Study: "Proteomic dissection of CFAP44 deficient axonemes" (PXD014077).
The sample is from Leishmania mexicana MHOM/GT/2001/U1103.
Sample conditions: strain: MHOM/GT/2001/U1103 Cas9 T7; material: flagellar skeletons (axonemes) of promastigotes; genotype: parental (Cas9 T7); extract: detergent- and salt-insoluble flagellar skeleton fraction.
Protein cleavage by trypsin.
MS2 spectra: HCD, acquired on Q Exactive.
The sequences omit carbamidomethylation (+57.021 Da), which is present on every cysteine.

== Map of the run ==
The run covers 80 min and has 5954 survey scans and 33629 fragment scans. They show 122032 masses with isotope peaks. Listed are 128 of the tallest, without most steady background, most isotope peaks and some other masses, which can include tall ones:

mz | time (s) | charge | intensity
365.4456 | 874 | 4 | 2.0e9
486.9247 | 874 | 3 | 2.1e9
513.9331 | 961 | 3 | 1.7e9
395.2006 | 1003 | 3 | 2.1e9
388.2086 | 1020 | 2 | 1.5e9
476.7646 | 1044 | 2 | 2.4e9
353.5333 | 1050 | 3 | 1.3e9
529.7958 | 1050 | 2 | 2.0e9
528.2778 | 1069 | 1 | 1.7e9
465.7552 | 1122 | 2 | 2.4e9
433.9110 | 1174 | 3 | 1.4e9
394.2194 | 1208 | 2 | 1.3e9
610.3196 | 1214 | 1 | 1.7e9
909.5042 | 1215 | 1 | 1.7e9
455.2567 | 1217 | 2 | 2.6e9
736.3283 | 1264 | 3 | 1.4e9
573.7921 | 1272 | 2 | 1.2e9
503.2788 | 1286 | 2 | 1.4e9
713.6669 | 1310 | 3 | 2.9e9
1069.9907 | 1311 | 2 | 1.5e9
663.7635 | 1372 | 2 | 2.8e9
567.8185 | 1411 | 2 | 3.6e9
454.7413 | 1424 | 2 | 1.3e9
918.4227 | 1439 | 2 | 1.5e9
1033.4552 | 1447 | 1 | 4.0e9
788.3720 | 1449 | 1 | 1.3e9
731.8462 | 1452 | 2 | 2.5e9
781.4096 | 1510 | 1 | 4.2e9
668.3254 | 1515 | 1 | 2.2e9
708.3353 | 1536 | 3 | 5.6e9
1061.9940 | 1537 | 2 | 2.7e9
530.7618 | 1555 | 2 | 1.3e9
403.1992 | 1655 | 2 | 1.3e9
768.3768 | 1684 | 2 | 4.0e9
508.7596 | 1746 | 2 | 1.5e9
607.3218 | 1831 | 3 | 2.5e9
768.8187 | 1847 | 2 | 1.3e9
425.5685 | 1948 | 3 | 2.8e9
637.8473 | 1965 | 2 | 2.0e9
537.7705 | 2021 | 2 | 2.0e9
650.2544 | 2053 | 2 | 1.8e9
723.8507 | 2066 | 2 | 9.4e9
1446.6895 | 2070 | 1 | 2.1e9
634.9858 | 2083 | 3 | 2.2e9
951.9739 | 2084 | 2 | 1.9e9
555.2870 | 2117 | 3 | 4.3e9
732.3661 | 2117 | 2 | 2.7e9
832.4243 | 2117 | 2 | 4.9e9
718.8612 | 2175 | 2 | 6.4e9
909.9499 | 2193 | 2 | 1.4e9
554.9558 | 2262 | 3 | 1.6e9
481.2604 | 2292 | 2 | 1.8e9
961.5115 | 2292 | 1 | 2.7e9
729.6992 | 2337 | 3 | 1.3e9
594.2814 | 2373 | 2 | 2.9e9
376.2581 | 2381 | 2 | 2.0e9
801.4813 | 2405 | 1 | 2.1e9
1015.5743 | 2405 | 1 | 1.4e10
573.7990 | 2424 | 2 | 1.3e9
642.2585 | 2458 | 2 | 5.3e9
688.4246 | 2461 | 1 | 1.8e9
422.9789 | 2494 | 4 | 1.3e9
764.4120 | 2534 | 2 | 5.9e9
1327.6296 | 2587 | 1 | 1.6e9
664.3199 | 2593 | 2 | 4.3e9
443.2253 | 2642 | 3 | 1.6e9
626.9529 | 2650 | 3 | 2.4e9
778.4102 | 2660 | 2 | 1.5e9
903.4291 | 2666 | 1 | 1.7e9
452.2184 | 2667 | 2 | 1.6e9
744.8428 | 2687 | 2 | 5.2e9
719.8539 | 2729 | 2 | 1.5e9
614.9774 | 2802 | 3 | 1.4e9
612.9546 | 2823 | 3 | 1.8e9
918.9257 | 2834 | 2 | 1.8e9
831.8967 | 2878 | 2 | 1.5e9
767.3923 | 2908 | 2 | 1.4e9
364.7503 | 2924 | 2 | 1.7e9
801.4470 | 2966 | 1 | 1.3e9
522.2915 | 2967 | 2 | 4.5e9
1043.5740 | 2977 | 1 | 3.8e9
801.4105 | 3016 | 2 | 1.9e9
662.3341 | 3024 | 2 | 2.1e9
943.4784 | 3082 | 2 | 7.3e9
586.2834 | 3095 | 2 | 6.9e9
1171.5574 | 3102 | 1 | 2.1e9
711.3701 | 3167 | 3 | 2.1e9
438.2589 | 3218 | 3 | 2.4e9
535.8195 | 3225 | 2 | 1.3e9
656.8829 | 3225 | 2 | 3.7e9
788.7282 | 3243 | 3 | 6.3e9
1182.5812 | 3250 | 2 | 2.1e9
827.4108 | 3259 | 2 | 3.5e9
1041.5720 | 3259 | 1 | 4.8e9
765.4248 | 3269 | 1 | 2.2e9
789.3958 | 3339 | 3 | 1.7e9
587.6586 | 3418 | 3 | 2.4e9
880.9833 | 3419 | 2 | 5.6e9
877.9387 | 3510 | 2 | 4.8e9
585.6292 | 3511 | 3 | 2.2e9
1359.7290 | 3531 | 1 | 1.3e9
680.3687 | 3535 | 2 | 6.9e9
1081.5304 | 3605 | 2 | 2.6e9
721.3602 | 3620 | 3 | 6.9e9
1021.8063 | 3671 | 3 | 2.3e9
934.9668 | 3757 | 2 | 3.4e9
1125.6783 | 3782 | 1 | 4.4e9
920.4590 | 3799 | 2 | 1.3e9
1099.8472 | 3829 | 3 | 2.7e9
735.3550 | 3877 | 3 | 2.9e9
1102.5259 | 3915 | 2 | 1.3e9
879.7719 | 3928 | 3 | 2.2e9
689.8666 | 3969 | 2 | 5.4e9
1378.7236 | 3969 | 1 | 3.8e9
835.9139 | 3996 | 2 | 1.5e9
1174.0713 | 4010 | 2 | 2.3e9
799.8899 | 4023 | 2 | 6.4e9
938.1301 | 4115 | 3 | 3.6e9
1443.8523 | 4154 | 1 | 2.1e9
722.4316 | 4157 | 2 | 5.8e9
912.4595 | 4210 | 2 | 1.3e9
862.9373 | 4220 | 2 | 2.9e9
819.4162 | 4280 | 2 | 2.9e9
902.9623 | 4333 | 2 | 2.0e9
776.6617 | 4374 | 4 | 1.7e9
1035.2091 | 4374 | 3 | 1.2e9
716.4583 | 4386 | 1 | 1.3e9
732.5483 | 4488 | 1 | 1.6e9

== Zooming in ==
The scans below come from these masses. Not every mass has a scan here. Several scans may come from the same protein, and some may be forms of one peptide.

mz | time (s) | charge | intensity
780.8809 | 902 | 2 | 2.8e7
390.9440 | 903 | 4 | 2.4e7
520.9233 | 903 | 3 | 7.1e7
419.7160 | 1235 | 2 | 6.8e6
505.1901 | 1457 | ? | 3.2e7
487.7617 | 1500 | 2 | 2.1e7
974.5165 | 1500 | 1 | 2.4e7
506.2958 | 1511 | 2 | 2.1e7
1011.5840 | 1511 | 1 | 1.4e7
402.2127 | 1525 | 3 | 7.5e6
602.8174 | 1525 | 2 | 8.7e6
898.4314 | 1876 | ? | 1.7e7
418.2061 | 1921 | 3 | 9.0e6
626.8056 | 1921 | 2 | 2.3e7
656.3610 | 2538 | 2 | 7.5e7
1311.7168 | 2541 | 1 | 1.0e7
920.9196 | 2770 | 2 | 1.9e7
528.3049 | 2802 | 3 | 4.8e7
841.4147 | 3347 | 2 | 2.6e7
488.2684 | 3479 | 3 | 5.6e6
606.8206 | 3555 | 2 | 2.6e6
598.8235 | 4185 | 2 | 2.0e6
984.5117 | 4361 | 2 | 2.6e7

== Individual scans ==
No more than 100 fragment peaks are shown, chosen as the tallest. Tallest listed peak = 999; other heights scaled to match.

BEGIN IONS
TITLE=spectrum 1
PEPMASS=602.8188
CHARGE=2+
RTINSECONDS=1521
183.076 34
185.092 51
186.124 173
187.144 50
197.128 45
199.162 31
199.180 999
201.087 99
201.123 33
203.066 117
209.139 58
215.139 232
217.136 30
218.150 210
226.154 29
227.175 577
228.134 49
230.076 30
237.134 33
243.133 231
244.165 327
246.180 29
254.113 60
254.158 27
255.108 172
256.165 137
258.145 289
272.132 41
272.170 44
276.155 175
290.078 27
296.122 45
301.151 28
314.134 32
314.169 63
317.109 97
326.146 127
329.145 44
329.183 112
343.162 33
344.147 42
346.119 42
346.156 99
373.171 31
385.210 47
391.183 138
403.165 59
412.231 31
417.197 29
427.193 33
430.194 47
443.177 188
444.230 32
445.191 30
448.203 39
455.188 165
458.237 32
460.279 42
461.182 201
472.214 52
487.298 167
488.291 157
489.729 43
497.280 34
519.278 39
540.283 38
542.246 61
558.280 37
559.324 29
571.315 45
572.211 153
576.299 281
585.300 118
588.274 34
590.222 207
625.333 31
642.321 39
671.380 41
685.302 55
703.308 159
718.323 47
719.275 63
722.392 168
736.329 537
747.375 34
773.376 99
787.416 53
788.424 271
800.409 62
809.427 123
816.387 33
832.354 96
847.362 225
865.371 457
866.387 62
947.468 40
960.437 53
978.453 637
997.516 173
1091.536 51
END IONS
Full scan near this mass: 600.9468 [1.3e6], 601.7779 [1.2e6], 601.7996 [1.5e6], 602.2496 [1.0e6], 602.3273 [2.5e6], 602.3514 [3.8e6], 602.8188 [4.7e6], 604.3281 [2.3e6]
Interpreted peaks: y2 at 276.16, y3 at 391.18, y4 at 519.28, y5 at 576.30, y6 at 736.33, y7 at 865.37, y8 at 978.45, y8^2 at 489.73, y9 at 1091.54, b2 at 227.18, y2-H2O at 258.15, y3-H2O at 373.17, y6-H2O at 718.32, y7-H2O at 847.36, y8-H2O at 960.44, a2 at 199.18, internal-GK at 186.12, internal-LE-CO at 215.14, internal-LE at 243.13, internal-EC at 290.08, internal-GKD at 301.15, internal-CGK at 346.16, internal-LEC at 403.17, internal-GKDE at 430.19, internal-CGKD at 461.18
Top hit: LLLECGKDEK
P(correct): 99%

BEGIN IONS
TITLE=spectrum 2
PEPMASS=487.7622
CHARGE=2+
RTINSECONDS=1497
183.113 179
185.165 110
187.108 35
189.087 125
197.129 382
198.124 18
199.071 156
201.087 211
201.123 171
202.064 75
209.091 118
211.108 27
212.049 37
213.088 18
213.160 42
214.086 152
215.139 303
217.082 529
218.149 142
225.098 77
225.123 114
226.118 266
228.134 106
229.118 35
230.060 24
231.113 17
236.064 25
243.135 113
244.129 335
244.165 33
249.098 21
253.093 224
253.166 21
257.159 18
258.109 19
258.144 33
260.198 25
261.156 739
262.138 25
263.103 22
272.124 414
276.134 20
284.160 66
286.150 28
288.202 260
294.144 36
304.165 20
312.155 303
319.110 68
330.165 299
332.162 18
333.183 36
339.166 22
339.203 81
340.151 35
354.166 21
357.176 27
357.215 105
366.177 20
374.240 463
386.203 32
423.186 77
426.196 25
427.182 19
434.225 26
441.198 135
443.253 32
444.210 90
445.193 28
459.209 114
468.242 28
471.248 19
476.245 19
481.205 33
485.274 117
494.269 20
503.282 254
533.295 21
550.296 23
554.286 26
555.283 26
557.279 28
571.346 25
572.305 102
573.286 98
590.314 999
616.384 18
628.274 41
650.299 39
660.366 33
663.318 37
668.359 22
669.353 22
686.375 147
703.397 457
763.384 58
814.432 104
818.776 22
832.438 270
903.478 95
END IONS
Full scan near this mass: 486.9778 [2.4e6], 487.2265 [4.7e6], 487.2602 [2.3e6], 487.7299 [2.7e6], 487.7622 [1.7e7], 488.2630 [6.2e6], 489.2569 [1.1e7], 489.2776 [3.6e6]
Interpreted peaks: y2 at 261.16, y3 at 374.24, y4 at 503.28, y5 at 590.31, y6 at 703.40, y7 at 832.44, y8 at 903.48, b3 at 272.12, y3-NH3 at 357.22, y4-H2O at 485.27, y5-H2O at 572.31, y5-NH3 at 573.29, y6-NH3 at 686.38, y7-H2O at 814.43, a3 at 244.13, internal-IS-H2O at 183.11, internal-SE-CO at 189.09, internal-SE-H2O at 199.07, internal-AE at 201.09, internal-IS at 201.12, internal-EI-CO at 215.14, internal-SE at 217.08, internal-EI-H2O at 225.12, internal-LN at 228.13, internal-EI at 243.14, internal-EIS-H2O at 312.16, internal-EIS at 330.17, internal-ELN-H2O at 339.17, internal-ELN at 357.18, internal-ISEL at 443.25, internal-SELN at 444.21, internal-EISE at 459.21
Top hit: AAEISELNK
P(correct): 99%

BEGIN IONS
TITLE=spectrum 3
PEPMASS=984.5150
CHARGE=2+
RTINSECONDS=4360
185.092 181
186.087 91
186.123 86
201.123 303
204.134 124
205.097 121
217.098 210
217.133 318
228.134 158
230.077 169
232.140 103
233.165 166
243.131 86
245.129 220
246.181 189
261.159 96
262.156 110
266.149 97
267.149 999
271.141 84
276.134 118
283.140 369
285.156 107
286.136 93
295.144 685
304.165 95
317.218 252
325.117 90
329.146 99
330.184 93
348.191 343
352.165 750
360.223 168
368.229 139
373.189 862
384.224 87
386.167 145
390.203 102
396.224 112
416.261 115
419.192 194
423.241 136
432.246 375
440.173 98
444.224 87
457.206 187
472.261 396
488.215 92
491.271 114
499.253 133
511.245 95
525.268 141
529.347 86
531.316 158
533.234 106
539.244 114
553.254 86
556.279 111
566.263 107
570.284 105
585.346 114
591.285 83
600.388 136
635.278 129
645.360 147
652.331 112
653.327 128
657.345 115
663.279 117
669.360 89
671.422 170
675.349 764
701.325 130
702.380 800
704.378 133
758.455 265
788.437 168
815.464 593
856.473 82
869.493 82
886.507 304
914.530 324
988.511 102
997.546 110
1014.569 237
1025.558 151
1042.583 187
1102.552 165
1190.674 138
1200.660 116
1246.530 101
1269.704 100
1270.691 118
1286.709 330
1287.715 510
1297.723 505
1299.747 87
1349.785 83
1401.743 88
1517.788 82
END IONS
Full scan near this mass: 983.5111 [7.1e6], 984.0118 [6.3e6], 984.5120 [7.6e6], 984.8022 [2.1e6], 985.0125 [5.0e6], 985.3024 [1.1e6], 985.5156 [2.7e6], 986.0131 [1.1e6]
Interpreted peaks: y2 at 204.13, y4 at 360.22, y7 at 675.35, y8 at 788.44, y10 at 988.51, y11 at 1102.55, b2 at 201.12, b3 at 348.19, y2-H2O at 186.12, y7-H2O at 657.35, b3-H2O at 330.18
Top hit: SLFIEYLNAELPSMGVGK
P(correct): 90%

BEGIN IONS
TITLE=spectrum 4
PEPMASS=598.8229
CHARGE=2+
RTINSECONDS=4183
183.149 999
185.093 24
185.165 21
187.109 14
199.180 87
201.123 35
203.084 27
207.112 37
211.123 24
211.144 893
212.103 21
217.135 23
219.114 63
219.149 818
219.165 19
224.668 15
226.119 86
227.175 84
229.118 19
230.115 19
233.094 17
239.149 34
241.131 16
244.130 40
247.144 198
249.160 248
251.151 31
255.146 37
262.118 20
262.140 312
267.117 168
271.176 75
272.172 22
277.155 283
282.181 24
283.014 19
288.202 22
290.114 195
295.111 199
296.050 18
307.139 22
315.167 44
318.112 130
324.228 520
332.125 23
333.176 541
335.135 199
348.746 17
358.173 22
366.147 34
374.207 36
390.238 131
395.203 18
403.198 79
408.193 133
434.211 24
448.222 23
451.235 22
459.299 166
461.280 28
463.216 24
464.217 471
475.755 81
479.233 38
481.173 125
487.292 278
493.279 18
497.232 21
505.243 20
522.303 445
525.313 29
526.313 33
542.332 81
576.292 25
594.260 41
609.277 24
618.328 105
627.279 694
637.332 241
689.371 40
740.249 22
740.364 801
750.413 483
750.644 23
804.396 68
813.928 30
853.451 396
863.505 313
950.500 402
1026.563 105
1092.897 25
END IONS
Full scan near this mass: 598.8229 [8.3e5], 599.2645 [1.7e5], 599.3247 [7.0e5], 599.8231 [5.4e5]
Interpreted peaks: y2 at 262.14, y3 at 333.18, y4 at 464.22, y5 at 627.28, y6 at 740.36, y7 at 853.45, y8 at 950.50, y8^2 at 475.76, b2 at 247.14, y2-H2O at 244.13, y3-H2O at 315.17, a2 at 219.15, internal-MAD at 318.11, internal-PLL at 324.23, internal-YMA at 366.15, internal-LLY at 390.24, internal-LYM at 408.19, internal-LYMA at 479.23, internal-YMAD at 481.17, internal-PLLY at 487.29, internal-PLLYM at 618.33, internal-PLLYMA at 689.37
Top hit: VFPLLYMADK
P(correct): 99%

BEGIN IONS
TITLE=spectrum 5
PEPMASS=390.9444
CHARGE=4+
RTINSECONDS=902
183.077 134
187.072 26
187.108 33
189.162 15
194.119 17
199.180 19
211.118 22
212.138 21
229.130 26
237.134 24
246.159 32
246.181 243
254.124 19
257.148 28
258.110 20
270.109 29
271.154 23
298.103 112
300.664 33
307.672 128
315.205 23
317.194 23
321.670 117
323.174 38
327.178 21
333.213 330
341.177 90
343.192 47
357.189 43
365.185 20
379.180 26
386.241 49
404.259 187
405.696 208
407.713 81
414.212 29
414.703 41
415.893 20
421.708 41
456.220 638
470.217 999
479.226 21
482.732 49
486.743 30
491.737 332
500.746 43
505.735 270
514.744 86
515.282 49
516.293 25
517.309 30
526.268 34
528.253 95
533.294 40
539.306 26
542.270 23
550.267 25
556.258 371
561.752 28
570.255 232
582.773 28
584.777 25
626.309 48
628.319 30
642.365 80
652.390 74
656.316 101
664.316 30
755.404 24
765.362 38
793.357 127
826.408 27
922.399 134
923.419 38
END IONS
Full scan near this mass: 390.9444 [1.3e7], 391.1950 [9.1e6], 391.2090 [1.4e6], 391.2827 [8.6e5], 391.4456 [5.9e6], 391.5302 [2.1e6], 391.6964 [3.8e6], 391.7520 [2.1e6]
Interpreted peaks: y2 at 246.18, y3 at 333.21, y5 at 533.29, y11^3 at 415.89, b7^2 at 414.70, b8^2 at 479.23, b9^2 at 514.74, y3-H2O at 315.21, y4-H2O at 386.24, y4-NH3^2 at 194.12, y5-H2O at 515.28, b2-H2O at 183.08, b3-H2O at 298.10, b6-H2O^2 at 341.18, b7-H2O^2 at 405.70, b8-H2O^2 at 470.22, b9-H2O^2 at 505.74, b10-H2O^2 at 570.26, internal-AD at 187.07, internal-SV at 187.11, internal-ADA at 258.11, internal-ADAR at 414.21
Top hit: EADARREEAEASVK
P(correct): 90%

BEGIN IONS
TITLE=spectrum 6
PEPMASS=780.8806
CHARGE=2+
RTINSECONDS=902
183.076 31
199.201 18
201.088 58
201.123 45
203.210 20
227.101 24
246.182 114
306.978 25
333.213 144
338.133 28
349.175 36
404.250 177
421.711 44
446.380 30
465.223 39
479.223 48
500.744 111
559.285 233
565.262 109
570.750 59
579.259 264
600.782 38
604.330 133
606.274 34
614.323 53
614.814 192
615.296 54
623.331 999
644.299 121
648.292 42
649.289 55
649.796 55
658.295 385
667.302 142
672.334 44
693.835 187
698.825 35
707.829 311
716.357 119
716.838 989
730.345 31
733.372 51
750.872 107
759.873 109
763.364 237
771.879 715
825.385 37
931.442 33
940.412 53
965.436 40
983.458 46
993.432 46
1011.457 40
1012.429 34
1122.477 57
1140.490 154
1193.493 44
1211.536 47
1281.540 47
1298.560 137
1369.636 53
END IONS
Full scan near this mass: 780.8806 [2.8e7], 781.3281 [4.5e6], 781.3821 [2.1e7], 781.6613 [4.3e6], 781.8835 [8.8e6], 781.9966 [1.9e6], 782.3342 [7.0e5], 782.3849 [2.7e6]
The same neutral mass as scan 5, at another charge and at about the same time. Recurring here: that scan's b8^2, y2 and y3.
Interpreted peaks: y2 at 246.18, y3 at 333.21, y4 at 404.25, y6 at 604.33, y7 at 733.37, y11^2 at 623.33, y13^2 at 716.36, b2 at 201.09, b8^2 at 479.22, b10^2 at 579.26, b12^2 at 658.30, b13^2 at 707.83, y11-H2O^2 at 614.32, y11-NH3^2 at 614.81, y12-NH3^2 at 672.33, b2-H2O at 183.08, b8-NH3 at 940.41, b9-NH3 at 1011.46, b10-NH3 at 1140.49, b10-NH3^2 at 570.75, b11-NH3 at 1211.54, b11-NH3^2 at 606.27, b12-NH3 at 1298.56, b12-H2O^2 at 649.29, b13-H2O^2 at 698.83, parent-H2O^2 at 771.88, b12-H2O^2 M+1 at 649.80
Top hit: EADARREEAEASVK
P(correct): 90%

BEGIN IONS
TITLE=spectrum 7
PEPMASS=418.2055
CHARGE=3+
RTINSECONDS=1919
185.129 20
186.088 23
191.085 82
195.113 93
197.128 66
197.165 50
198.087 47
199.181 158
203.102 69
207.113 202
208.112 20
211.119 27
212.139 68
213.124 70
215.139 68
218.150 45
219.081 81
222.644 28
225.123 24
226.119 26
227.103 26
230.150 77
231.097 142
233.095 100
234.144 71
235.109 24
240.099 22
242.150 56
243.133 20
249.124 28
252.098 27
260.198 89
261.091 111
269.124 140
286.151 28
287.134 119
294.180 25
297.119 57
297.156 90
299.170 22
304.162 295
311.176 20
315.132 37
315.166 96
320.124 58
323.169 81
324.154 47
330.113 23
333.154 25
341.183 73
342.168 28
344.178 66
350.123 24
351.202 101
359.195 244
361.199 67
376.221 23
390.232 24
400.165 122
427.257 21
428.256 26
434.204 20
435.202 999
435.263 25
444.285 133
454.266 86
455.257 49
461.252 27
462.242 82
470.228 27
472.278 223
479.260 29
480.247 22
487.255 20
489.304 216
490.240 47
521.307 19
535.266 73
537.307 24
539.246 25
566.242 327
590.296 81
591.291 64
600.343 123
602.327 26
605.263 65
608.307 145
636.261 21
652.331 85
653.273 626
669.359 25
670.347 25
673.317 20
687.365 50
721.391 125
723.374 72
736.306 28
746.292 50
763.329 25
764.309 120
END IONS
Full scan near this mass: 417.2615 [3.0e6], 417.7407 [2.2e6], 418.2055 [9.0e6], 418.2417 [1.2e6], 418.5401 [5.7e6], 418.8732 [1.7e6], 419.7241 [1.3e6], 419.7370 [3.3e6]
Interpreted peaks: y2 at 304.16, y3 at 435.20, y4 at 566.24, y5 at 653.27, b2 at 230.15, b3 at 359.20, b4 at 472.28, b5 at 600.34, b6 at 687.37, y2-H2O at 286.15, y2-NH3 at 287.13, y6-H2O at 763.33, y6-NH3 at 764.31, b2-H2O at 212.14, b2-NH3 at 213.12, b3-H2O at 341.18, b3-NH3 at 342.17, b4-H2O at 454.27, b4-NH3 at 455.26, b6-H2O at 669.36, b6-NH3 at 670.35, a4 at 444.29, internal-SM-CO at 191.09, internal-TE-CO at 203.10, internal-EI-CO at 215.14, internal-SM at 219.08, internal-EI-H2O at 225.12, internal-TE at 231.10, internal-ME-CO at 233.10, internal-IQ at 242.15, internal-EI at 243.13, internal-ME at 261.09, internal-SMM at 350.12
Top hit: KTEIQSMMER
P(correct): 99%
Probably co-isolated: LLEQGFK, 2+, precursor 417.74. Ions: y2 at 294.18, y3 at 351.20, y4 at 479.26, y5 at 608.31, y6 at 721.39

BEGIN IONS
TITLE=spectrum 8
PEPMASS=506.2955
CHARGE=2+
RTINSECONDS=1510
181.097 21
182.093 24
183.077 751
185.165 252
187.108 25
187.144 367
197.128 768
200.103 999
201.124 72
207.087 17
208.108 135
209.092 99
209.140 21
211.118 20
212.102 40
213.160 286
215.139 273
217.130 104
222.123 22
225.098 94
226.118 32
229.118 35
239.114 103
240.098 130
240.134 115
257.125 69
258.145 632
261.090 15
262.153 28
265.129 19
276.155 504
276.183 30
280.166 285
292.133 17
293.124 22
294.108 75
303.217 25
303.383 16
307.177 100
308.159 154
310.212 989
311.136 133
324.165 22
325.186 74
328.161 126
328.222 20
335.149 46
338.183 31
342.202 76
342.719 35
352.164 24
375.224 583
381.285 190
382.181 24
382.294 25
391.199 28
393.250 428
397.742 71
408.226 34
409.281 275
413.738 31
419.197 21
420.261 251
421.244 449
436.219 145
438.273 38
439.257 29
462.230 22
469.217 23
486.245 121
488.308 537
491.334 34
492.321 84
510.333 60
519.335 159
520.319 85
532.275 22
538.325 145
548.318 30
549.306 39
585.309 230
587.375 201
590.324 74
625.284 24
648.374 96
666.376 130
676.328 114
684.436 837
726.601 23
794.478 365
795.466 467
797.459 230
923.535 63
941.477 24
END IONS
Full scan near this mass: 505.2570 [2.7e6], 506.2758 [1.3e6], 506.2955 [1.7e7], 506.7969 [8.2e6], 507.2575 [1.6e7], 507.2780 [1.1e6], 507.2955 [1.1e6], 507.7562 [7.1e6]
Interpreted peaks: y2 at 276.16, y3 at 375.22, y4 at 488.31, y5 at 587.38, y6^2 at 342.72, b2 at 200.10, b3 at 328.16, y2-H2O at 258.15, y7-H2O at 794.48, y7-NH3 at 795.47, y7-H2O^2 at 397.74, b2-H2O at 182.09, b2-NH3 at 183.08, b3-NH3 at 311.14, internal-VL-CO at 185.17, internal-PV at 197.13, internal-VE-CO at 201.12, internal-VL at 213.16, internal-QP at 226.12, internal-VE at 229.12, internal-QQ at 257.13, internal-PVL at 310.21, internal-QPV at 325.19, internal-LVE at 342.20, internal-PVLV at 409.28, internal-QPVL at 438.27, internal-PVLVE at 538.33
Top hit: AQQPVLVEK
P(correct): 99%

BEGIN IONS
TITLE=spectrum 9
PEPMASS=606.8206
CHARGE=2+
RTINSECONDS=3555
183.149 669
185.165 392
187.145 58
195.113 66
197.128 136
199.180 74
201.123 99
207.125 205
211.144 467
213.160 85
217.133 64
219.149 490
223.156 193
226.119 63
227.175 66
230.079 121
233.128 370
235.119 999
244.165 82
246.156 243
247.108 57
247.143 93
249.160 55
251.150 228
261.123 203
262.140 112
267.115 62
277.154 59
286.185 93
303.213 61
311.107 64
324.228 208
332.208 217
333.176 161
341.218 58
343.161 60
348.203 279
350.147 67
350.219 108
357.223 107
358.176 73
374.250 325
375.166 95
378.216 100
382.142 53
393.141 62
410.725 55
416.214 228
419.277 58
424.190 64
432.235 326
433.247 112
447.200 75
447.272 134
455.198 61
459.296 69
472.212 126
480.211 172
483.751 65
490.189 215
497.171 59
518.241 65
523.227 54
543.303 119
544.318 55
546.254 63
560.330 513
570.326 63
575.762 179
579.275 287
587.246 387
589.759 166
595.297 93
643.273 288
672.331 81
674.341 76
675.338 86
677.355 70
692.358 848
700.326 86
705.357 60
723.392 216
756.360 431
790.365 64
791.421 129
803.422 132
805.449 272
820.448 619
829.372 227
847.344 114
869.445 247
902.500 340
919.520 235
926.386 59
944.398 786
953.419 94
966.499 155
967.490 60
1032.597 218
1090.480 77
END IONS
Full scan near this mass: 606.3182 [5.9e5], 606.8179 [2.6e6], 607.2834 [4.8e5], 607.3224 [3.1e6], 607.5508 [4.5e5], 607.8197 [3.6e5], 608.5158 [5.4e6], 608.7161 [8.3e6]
Compared with scan 4, this peptide measures about 16.00 Da heavier. Shared peaks include that scan's b2, y2 and y3. Shifted by that mass: that scan's y4 to 480.21, y5 to 643.27, y6 to 756.36, y7 to 869.45, y8 to 966.50.
Interpreted peaks: y2 at 262.14, y3 at 333.18, y4 at 480.21, y5 at 643.27, y6 at 756.36, y7 at 869.45, y8 at 966.50, y8^2 at 483.75, b2 at 247.14, y4-CH4SO at 416.21, y5-CH4SO at 579.28, y6-CH4SO at 692.36, y7-CH4SO at 805.45, y8-CH4SO at 902.50, a2 at 219.15
Top hit: VFPLLYM[Oxidation]ADK
P(correct): 90%

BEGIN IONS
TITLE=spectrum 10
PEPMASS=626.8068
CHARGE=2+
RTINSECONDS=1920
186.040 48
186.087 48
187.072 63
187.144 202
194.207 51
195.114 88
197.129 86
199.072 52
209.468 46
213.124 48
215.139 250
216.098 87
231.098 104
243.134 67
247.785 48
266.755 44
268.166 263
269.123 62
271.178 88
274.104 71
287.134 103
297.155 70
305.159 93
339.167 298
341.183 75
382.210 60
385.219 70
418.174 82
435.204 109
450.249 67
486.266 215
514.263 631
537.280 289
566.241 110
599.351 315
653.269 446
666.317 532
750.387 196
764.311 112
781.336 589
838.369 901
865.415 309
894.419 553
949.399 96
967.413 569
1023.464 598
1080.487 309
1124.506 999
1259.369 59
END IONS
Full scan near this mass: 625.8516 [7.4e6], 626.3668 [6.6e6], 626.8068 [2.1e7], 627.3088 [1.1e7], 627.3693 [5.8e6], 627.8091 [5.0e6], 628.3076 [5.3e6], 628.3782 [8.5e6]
Same neutral mass as scan 7, in a different charge state and at about the same time. The peaks in common include that scan's y3, y4 and y5.
Interpreted peaks: y3 at 435.20, y4 at 566.24, y5 at 653.27, y6 at 781.34, y7 at 894.42, y8 at 1023.46, y9 at 1124.51, y2-NH3 at 287.13, y3-NH3 at 418.17, y6-NH3 at 764.31, b2-NH3 at 213.12, b3-H2O at 341.18
Top hit: KTEIQSMMER
P(correct): 99%
Probably co-isolated: ATLEGDESGAFR, 2+, precursor 626.79. Ions: y4 at 450.25, y5 at 537.28, y6 at 666.32, y8 at 838.37, y9 at 967.41

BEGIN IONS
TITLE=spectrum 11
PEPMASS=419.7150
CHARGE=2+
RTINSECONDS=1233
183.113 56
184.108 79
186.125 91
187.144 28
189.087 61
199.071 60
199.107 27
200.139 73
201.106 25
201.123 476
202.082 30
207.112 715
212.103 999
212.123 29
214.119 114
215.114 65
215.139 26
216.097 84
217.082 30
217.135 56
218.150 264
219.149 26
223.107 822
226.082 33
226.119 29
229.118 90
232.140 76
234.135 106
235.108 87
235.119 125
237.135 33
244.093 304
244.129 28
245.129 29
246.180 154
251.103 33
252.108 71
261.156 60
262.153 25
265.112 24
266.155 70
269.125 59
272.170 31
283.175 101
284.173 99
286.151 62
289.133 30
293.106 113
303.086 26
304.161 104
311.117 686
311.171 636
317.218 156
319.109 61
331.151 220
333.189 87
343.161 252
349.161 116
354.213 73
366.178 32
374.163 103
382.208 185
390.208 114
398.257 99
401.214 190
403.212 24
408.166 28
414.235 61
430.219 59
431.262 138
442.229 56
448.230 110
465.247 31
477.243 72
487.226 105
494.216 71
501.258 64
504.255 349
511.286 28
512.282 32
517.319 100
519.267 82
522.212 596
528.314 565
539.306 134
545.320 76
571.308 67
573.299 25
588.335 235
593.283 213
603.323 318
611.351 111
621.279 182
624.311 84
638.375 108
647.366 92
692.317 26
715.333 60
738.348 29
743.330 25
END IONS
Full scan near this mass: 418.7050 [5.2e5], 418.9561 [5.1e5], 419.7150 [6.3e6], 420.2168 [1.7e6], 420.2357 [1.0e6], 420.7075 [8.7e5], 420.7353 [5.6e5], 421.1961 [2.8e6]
Interpreted peaks: y2 at 232.14, y4 at 390.21, y5 at 504.26, y6 at 603.32, b2 at 235.11, y2-NH3 at 215.11, y3-NH3 at 286.15, y5-NH3 at 487.23, a2 at 207.11
Top hit: SFVNSAGR with an M+1 precursor
P(correct): 25%
Runners-up: another sequence or form, 75%

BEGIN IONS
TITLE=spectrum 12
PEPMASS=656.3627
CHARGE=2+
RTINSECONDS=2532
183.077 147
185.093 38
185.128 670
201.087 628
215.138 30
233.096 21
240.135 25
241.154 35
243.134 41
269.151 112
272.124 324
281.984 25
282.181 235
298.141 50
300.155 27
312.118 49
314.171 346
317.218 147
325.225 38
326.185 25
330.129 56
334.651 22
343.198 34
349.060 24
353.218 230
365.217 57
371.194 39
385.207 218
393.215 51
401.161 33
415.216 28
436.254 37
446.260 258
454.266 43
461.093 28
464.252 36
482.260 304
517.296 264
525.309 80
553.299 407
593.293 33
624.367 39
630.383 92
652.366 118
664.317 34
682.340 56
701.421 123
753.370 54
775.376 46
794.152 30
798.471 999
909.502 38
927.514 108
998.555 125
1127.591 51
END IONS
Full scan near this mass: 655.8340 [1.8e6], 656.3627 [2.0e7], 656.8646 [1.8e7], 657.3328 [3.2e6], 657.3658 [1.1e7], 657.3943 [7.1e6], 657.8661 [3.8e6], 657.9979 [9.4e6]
Interpreted peaks: y3 at 317.22, y4 at 446.26, y5 at 517.30, y6 at 630.38, y7 at 701.42, y8 at 798.47, y9 at 927.51, y10 at 998.56, y11 at 1127.59, b2 at 185.13, b3 at 314.17, b4 at 385.21, b7 at 682.34, y9-H2O at 909.50, b6-H2O at 593.29, internal-AE-H2O at 183.08, internal-AE at 201.09, internal-AEA at 272.12, internal-PAL at 282.18, internal-AEP at 298.14, internal-EAV at 300.16, internal-EAE-H2O at 312.12, internal-EAE at 330.13, internal-PALA at 353.22, internal-AEAV at 371.19, internal-PALAE at 482.26, internal-PALAEA at 553.30
Top hit: LAEAEPALAEAVK
P(correct): 99%

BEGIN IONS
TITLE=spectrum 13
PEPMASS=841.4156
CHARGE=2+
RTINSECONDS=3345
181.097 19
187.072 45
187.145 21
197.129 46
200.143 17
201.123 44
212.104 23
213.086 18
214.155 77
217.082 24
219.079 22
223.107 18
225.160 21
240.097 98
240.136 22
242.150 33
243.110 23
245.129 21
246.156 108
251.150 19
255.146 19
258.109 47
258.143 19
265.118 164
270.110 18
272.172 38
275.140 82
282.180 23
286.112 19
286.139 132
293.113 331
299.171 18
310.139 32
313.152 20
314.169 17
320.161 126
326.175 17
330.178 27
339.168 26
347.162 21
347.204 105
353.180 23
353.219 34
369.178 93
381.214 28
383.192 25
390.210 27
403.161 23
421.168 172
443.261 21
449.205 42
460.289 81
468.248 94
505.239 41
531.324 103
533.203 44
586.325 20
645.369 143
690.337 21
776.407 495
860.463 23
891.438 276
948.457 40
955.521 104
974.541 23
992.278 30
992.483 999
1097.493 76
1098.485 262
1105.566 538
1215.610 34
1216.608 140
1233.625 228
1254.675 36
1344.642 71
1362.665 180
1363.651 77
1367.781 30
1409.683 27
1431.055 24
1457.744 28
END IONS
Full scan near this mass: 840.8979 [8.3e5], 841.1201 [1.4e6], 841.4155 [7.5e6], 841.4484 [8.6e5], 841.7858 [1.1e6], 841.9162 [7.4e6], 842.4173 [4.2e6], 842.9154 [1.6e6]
Interpreted peaks: y2 at 246.16, y3 at 347.20, y4 at 460.29, y5 at 531.32, y6 at 645.37, y7 at 776.41, y8 at 891.44, y9 at 992.48, y10 at 1105.57, y11 at 1233.63, y12 at 1362.67, b3 at 320.16, b4 at 449.21, b6 at 690.34, y3-NH3 at 330.18, y4-NH3 at 443.26, y11-H2O at 1215.61, y11-NH3 at 1216.61, y12-H2O at 1344.64, internal-QI-CO at 214.16, internal-TD at 217.08, internal-EQ-H2O at 240.10, internal-QI at 242.15, internal-EQ at 258.11, internal-YE-CO at 265.12, internal-YE at 293.11, internal-NAL at 299.17
Top hit: GVYEQITDMNALTAR
P(correct): 99%

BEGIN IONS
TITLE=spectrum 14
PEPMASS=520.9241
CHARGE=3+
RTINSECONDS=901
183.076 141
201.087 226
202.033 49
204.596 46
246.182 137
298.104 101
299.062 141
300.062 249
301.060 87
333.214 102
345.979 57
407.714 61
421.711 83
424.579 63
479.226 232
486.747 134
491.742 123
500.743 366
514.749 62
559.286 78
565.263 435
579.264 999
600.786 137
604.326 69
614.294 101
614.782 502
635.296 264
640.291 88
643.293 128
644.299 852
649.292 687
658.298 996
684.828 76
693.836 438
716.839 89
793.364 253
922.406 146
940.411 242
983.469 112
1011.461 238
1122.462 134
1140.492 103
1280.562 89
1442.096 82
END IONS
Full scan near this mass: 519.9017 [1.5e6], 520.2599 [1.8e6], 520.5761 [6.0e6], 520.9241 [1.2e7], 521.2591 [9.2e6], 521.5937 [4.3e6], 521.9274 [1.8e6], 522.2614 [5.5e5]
Same neutral mass as scan 5, at another charge and at about the same time. The peaks in common include that scan's b8^2, b9^2, y2 and y3.
Interpreted peaks: y2 at 246.18, y3 at 333.21, y6 at 604.33, b2 at 201.09, b8^2 at 479.23, b9^2 at 514.75, b10^2 at 579.26, b11^2 at 614.78, b12^2 at 658.30, b2-H2O at 183.08, b3-H2O at 298.10, b8-NH3 at 940.41, b9-NH3 at 1011.46, b10-NH3 at 1140.49, b12-H2O^2 at 649.29
Top hit: EADARREEAEASVK
P(correct): 90%

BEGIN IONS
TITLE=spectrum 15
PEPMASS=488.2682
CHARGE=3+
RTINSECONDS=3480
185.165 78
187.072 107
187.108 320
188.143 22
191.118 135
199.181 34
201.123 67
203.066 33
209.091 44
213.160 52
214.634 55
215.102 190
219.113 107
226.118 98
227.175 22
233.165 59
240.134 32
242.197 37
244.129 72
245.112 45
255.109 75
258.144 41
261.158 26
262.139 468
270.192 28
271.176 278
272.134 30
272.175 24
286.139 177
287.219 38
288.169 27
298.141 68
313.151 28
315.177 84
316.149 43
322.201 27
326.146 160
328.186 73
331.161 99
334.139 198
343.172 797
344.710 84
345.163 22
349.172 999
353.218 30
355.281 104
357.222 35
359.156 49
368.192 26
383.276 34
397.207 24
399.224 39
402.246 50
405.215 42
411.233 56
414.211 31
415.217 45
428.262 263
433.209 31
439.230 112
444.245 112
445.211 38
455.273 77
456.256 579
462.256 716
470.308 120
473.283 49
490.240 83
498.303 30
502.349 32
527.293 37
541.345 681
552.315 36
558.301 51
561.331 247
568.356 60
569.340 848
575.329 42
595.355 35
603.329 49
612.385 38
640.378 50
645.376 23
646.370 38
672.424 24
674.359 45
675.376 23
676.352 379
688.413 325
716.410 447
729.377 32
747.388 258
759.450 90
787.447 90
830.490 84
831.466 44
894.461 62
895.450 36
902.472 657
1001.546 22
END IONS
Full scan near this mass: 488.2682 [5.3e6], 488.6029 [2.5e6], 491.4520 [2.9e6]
Interpreted peaks: y2 at 262.14, y3 at 349.17, y4 at 462.26, y6 at 676.35, y7 at 747.39, y8 at 894.46, b2 at 187.07, b3 at 343.17, b4 at 456.26, b5 at 569.34, b6 at 716.41, b7 at 787.45, b8 at 902.47, b9 at 1001.55, y2-H2O at 244.13, y2-NH3 at 245.11, y3-H2O at 331.16, y4-H2O at 444.25, y7-H2O at 729.38, b3-NH3 at 326.15, b4-NH3 at 439.23, b5-NH3 at 552.32, a3 at 315.18, a4 at 428.26, a5 at 541.35, a6 at 688.41, a7 at 759.45, internal-VL-CO at 185.17, internal-DV-CO at 187.11, internal-FA-CO at 191.12, internal-LI-CO at 199.18, internal-LS at 201.12, internal-SD at 203.07, internal-VL at 213.16, internal-DV at 215.10, internal-FA at 219.11, internal-LI at 227.18, internal-IF-CO at 233.17, internal-RL-CO at 242.20, internal-IF at 261.16, internal-RL at 270.19, internal-DR at 272.13, internal-ADV at 286.14, internal-LSD-H2O at 298.14, internal-LSD at 316.15, internal-DVL at 328.19, internal-FAD at 334.14, internal-RLI at 383.28, internal-ADVL at 399.22, internal-DVLS at 415.22, internal-FADV at 433.21, internal-DRLI at 498.30
Top hit: ADRLIFADVLSDK
P(correct): 99%

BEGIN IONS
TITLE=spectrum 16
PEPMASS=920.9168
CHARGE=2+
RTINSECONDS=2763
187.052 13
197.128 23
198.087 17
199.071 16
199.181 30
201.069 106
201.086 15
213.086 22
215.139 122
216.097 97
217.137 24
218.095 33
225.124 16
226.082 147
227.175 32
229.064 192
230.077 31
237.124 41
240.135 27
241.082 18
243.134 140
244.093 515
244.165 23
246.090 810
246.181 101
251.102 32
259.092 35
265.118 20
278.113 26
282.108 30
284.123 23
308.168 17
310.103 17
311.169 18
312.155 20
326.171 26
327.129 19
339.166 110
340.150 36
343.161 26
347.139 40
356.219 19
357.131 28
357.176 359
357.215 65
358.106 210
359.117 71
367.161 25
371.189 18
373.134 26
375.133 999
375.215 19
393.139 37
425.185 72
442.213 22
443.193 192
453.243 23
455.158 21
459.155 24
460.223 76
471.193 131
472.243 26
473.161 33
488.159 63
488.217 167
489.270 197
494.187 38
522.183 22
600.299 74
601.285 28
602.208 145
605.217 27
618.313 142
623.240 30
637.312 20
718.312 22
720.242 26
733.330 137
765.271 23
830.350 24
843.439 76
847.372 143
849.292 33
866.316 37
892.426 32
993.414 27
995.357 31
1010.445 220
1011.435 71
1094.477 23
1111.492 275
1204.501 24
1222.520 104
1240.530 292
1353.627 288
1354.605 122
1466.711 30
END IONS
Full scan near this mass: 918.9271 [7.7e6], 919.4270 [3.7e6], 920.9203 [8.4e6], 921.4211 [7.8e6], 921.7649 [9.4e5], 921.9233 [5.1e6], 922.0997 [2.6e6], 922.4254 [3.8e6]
Interpreted peaks: y2 at 246.18, y4 at 489.27, y5 at 618.31, y6 at 733.33, y7 at 847.37, y8 at 1010.45, y9 at 1111.49, y10 at 1240.53, y11 at 1353.63, y12 at 1466.71, b2 at 246.09, b3 at 375.13, b4 at 488.22, y3-H2O at 357.22, y4-NH3 at 472.24, y5-H2O at 600.30, y5-NH3 at 601.29, y7-NH3 at 830.35, y8-NH3 at 993.41, y9-NH3 at 1094.48, y10-H2O at 1222.52, b2-NH3 at 229.06, b3-NH3 at 358.11, b4-NH3 at 471.19, a2 at 218.10, a3 at 347.14, a4 at 460.22, internal-LL-CO at 199.18, internal-EL-CO at 215.14, internal-NE-CO at 216.10, internal-EL-H2O at 225.12, internal-NE-H2O at 226.08, internal-LL at 227.18, internal-ND at 230.08, internal-TY-CO at 237.12, internal-EL at 243.13, internal-NE at 244.09, internal-TY at 265.12, internal-YN at 278.11, internal-NEL-H2O at 339.17, internal-NEV at 343.16, internal-ELL at 356.22, internal-NEL at 357.18, internal-ENE at 373.13, internal-YND at 393.14, internal-NDEN at 473.16, internal-DENE at 488.16, internal-TYND at 494.19, internal-YNDE at 522.18
Top hit: MNELLETYNDENEVK
P(correct): 99%

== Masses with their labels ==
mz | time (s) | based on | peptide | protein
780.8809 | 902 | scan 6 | EADARREEAEASVK | Dynein heavy chain (E9AZM2)
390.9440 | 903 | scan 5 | EADARREEAEASVK | Dynein heavy chain (E9AZM2)
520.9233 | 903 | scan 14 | EADARREEAEASVK | Dynein heavy chain (E9AZM2)
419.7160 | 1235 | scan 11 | SFVNSAGR with an M+1 precursor (only a guess) | DUF4139 domain-containing protein (E9B0M2), if the peptide is right
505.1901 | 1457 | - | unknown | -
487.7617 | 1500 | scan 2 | AAEISELNK | Dynein heavy chain (E9AZM2)
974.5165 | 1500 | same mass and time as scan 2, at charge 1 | AAEISELNK | Dynein heavy chain (E9AZM2)
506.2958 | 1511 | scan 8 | AQQPVLVEK | Dynein heavy chain (E9AZM2)
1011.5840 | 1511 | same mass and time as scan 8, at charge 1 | AQQPVLVEK | Dynein heavy chain (E9AZM2)
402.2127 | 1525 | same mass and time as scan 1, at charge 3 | LLLECGKDEK | Dynein heavy chain (E9AZM2)
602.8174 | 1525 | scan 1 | LLLECGKDEK | Dynein heavy chain (E9AZM2)
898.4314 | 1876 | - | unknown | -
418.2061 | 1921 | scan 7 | KTEIQSMMER | Dynein heavy chain (E9AZM2)
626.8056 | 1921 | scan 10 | KTEIQSMMER | Dynein heavy chain (E9AZM2)
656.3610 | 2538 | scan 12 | LAEAEPALAEAVK | Dynein heavy chain (E9AZM2)
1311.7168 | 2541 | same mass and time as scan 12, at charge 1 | LAEAEPALAEAVK | Dynein heavy chain (E9AZM2)
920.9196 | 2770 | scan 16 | MNELLETYNDENEVK | Dynein heavy chain (E9AZM2)
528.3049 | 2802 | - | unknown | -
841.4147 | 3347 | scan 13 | GVYEQITDMNALTAR | Dynein heavy chain (E9AZM2)
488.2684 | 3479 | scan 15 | ADRLIFADVLSDK | Dynein heavy chain (E9AZM2)
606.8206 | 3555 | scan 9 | VFPLLYM[Oxidation]ADK | Dynein heavy chain (E9AZM2)
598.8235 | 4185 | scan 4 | VFPLLYMADK | Dynein heavy chain (E9AZM2)
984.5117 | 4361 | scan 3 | SLFIEYLNAELPSMGVGK | Dynein heavy chain (E9AZM2)

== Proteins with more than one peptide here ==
- Scans 1, 2, 3, 4, 5, 6, 7, 8, 9, 10, 12, 13, 14, 15 and 16: 11 peptides of Dynein heavy chain (LMXM_28_0610, E9AZM2). These scans cover residues 2383-2392, 2424-2441, 2449-2491, 2565-2574, 2793-2811, 2823-2836, 2851-2863 and 2870-2878 of its 4231 residues.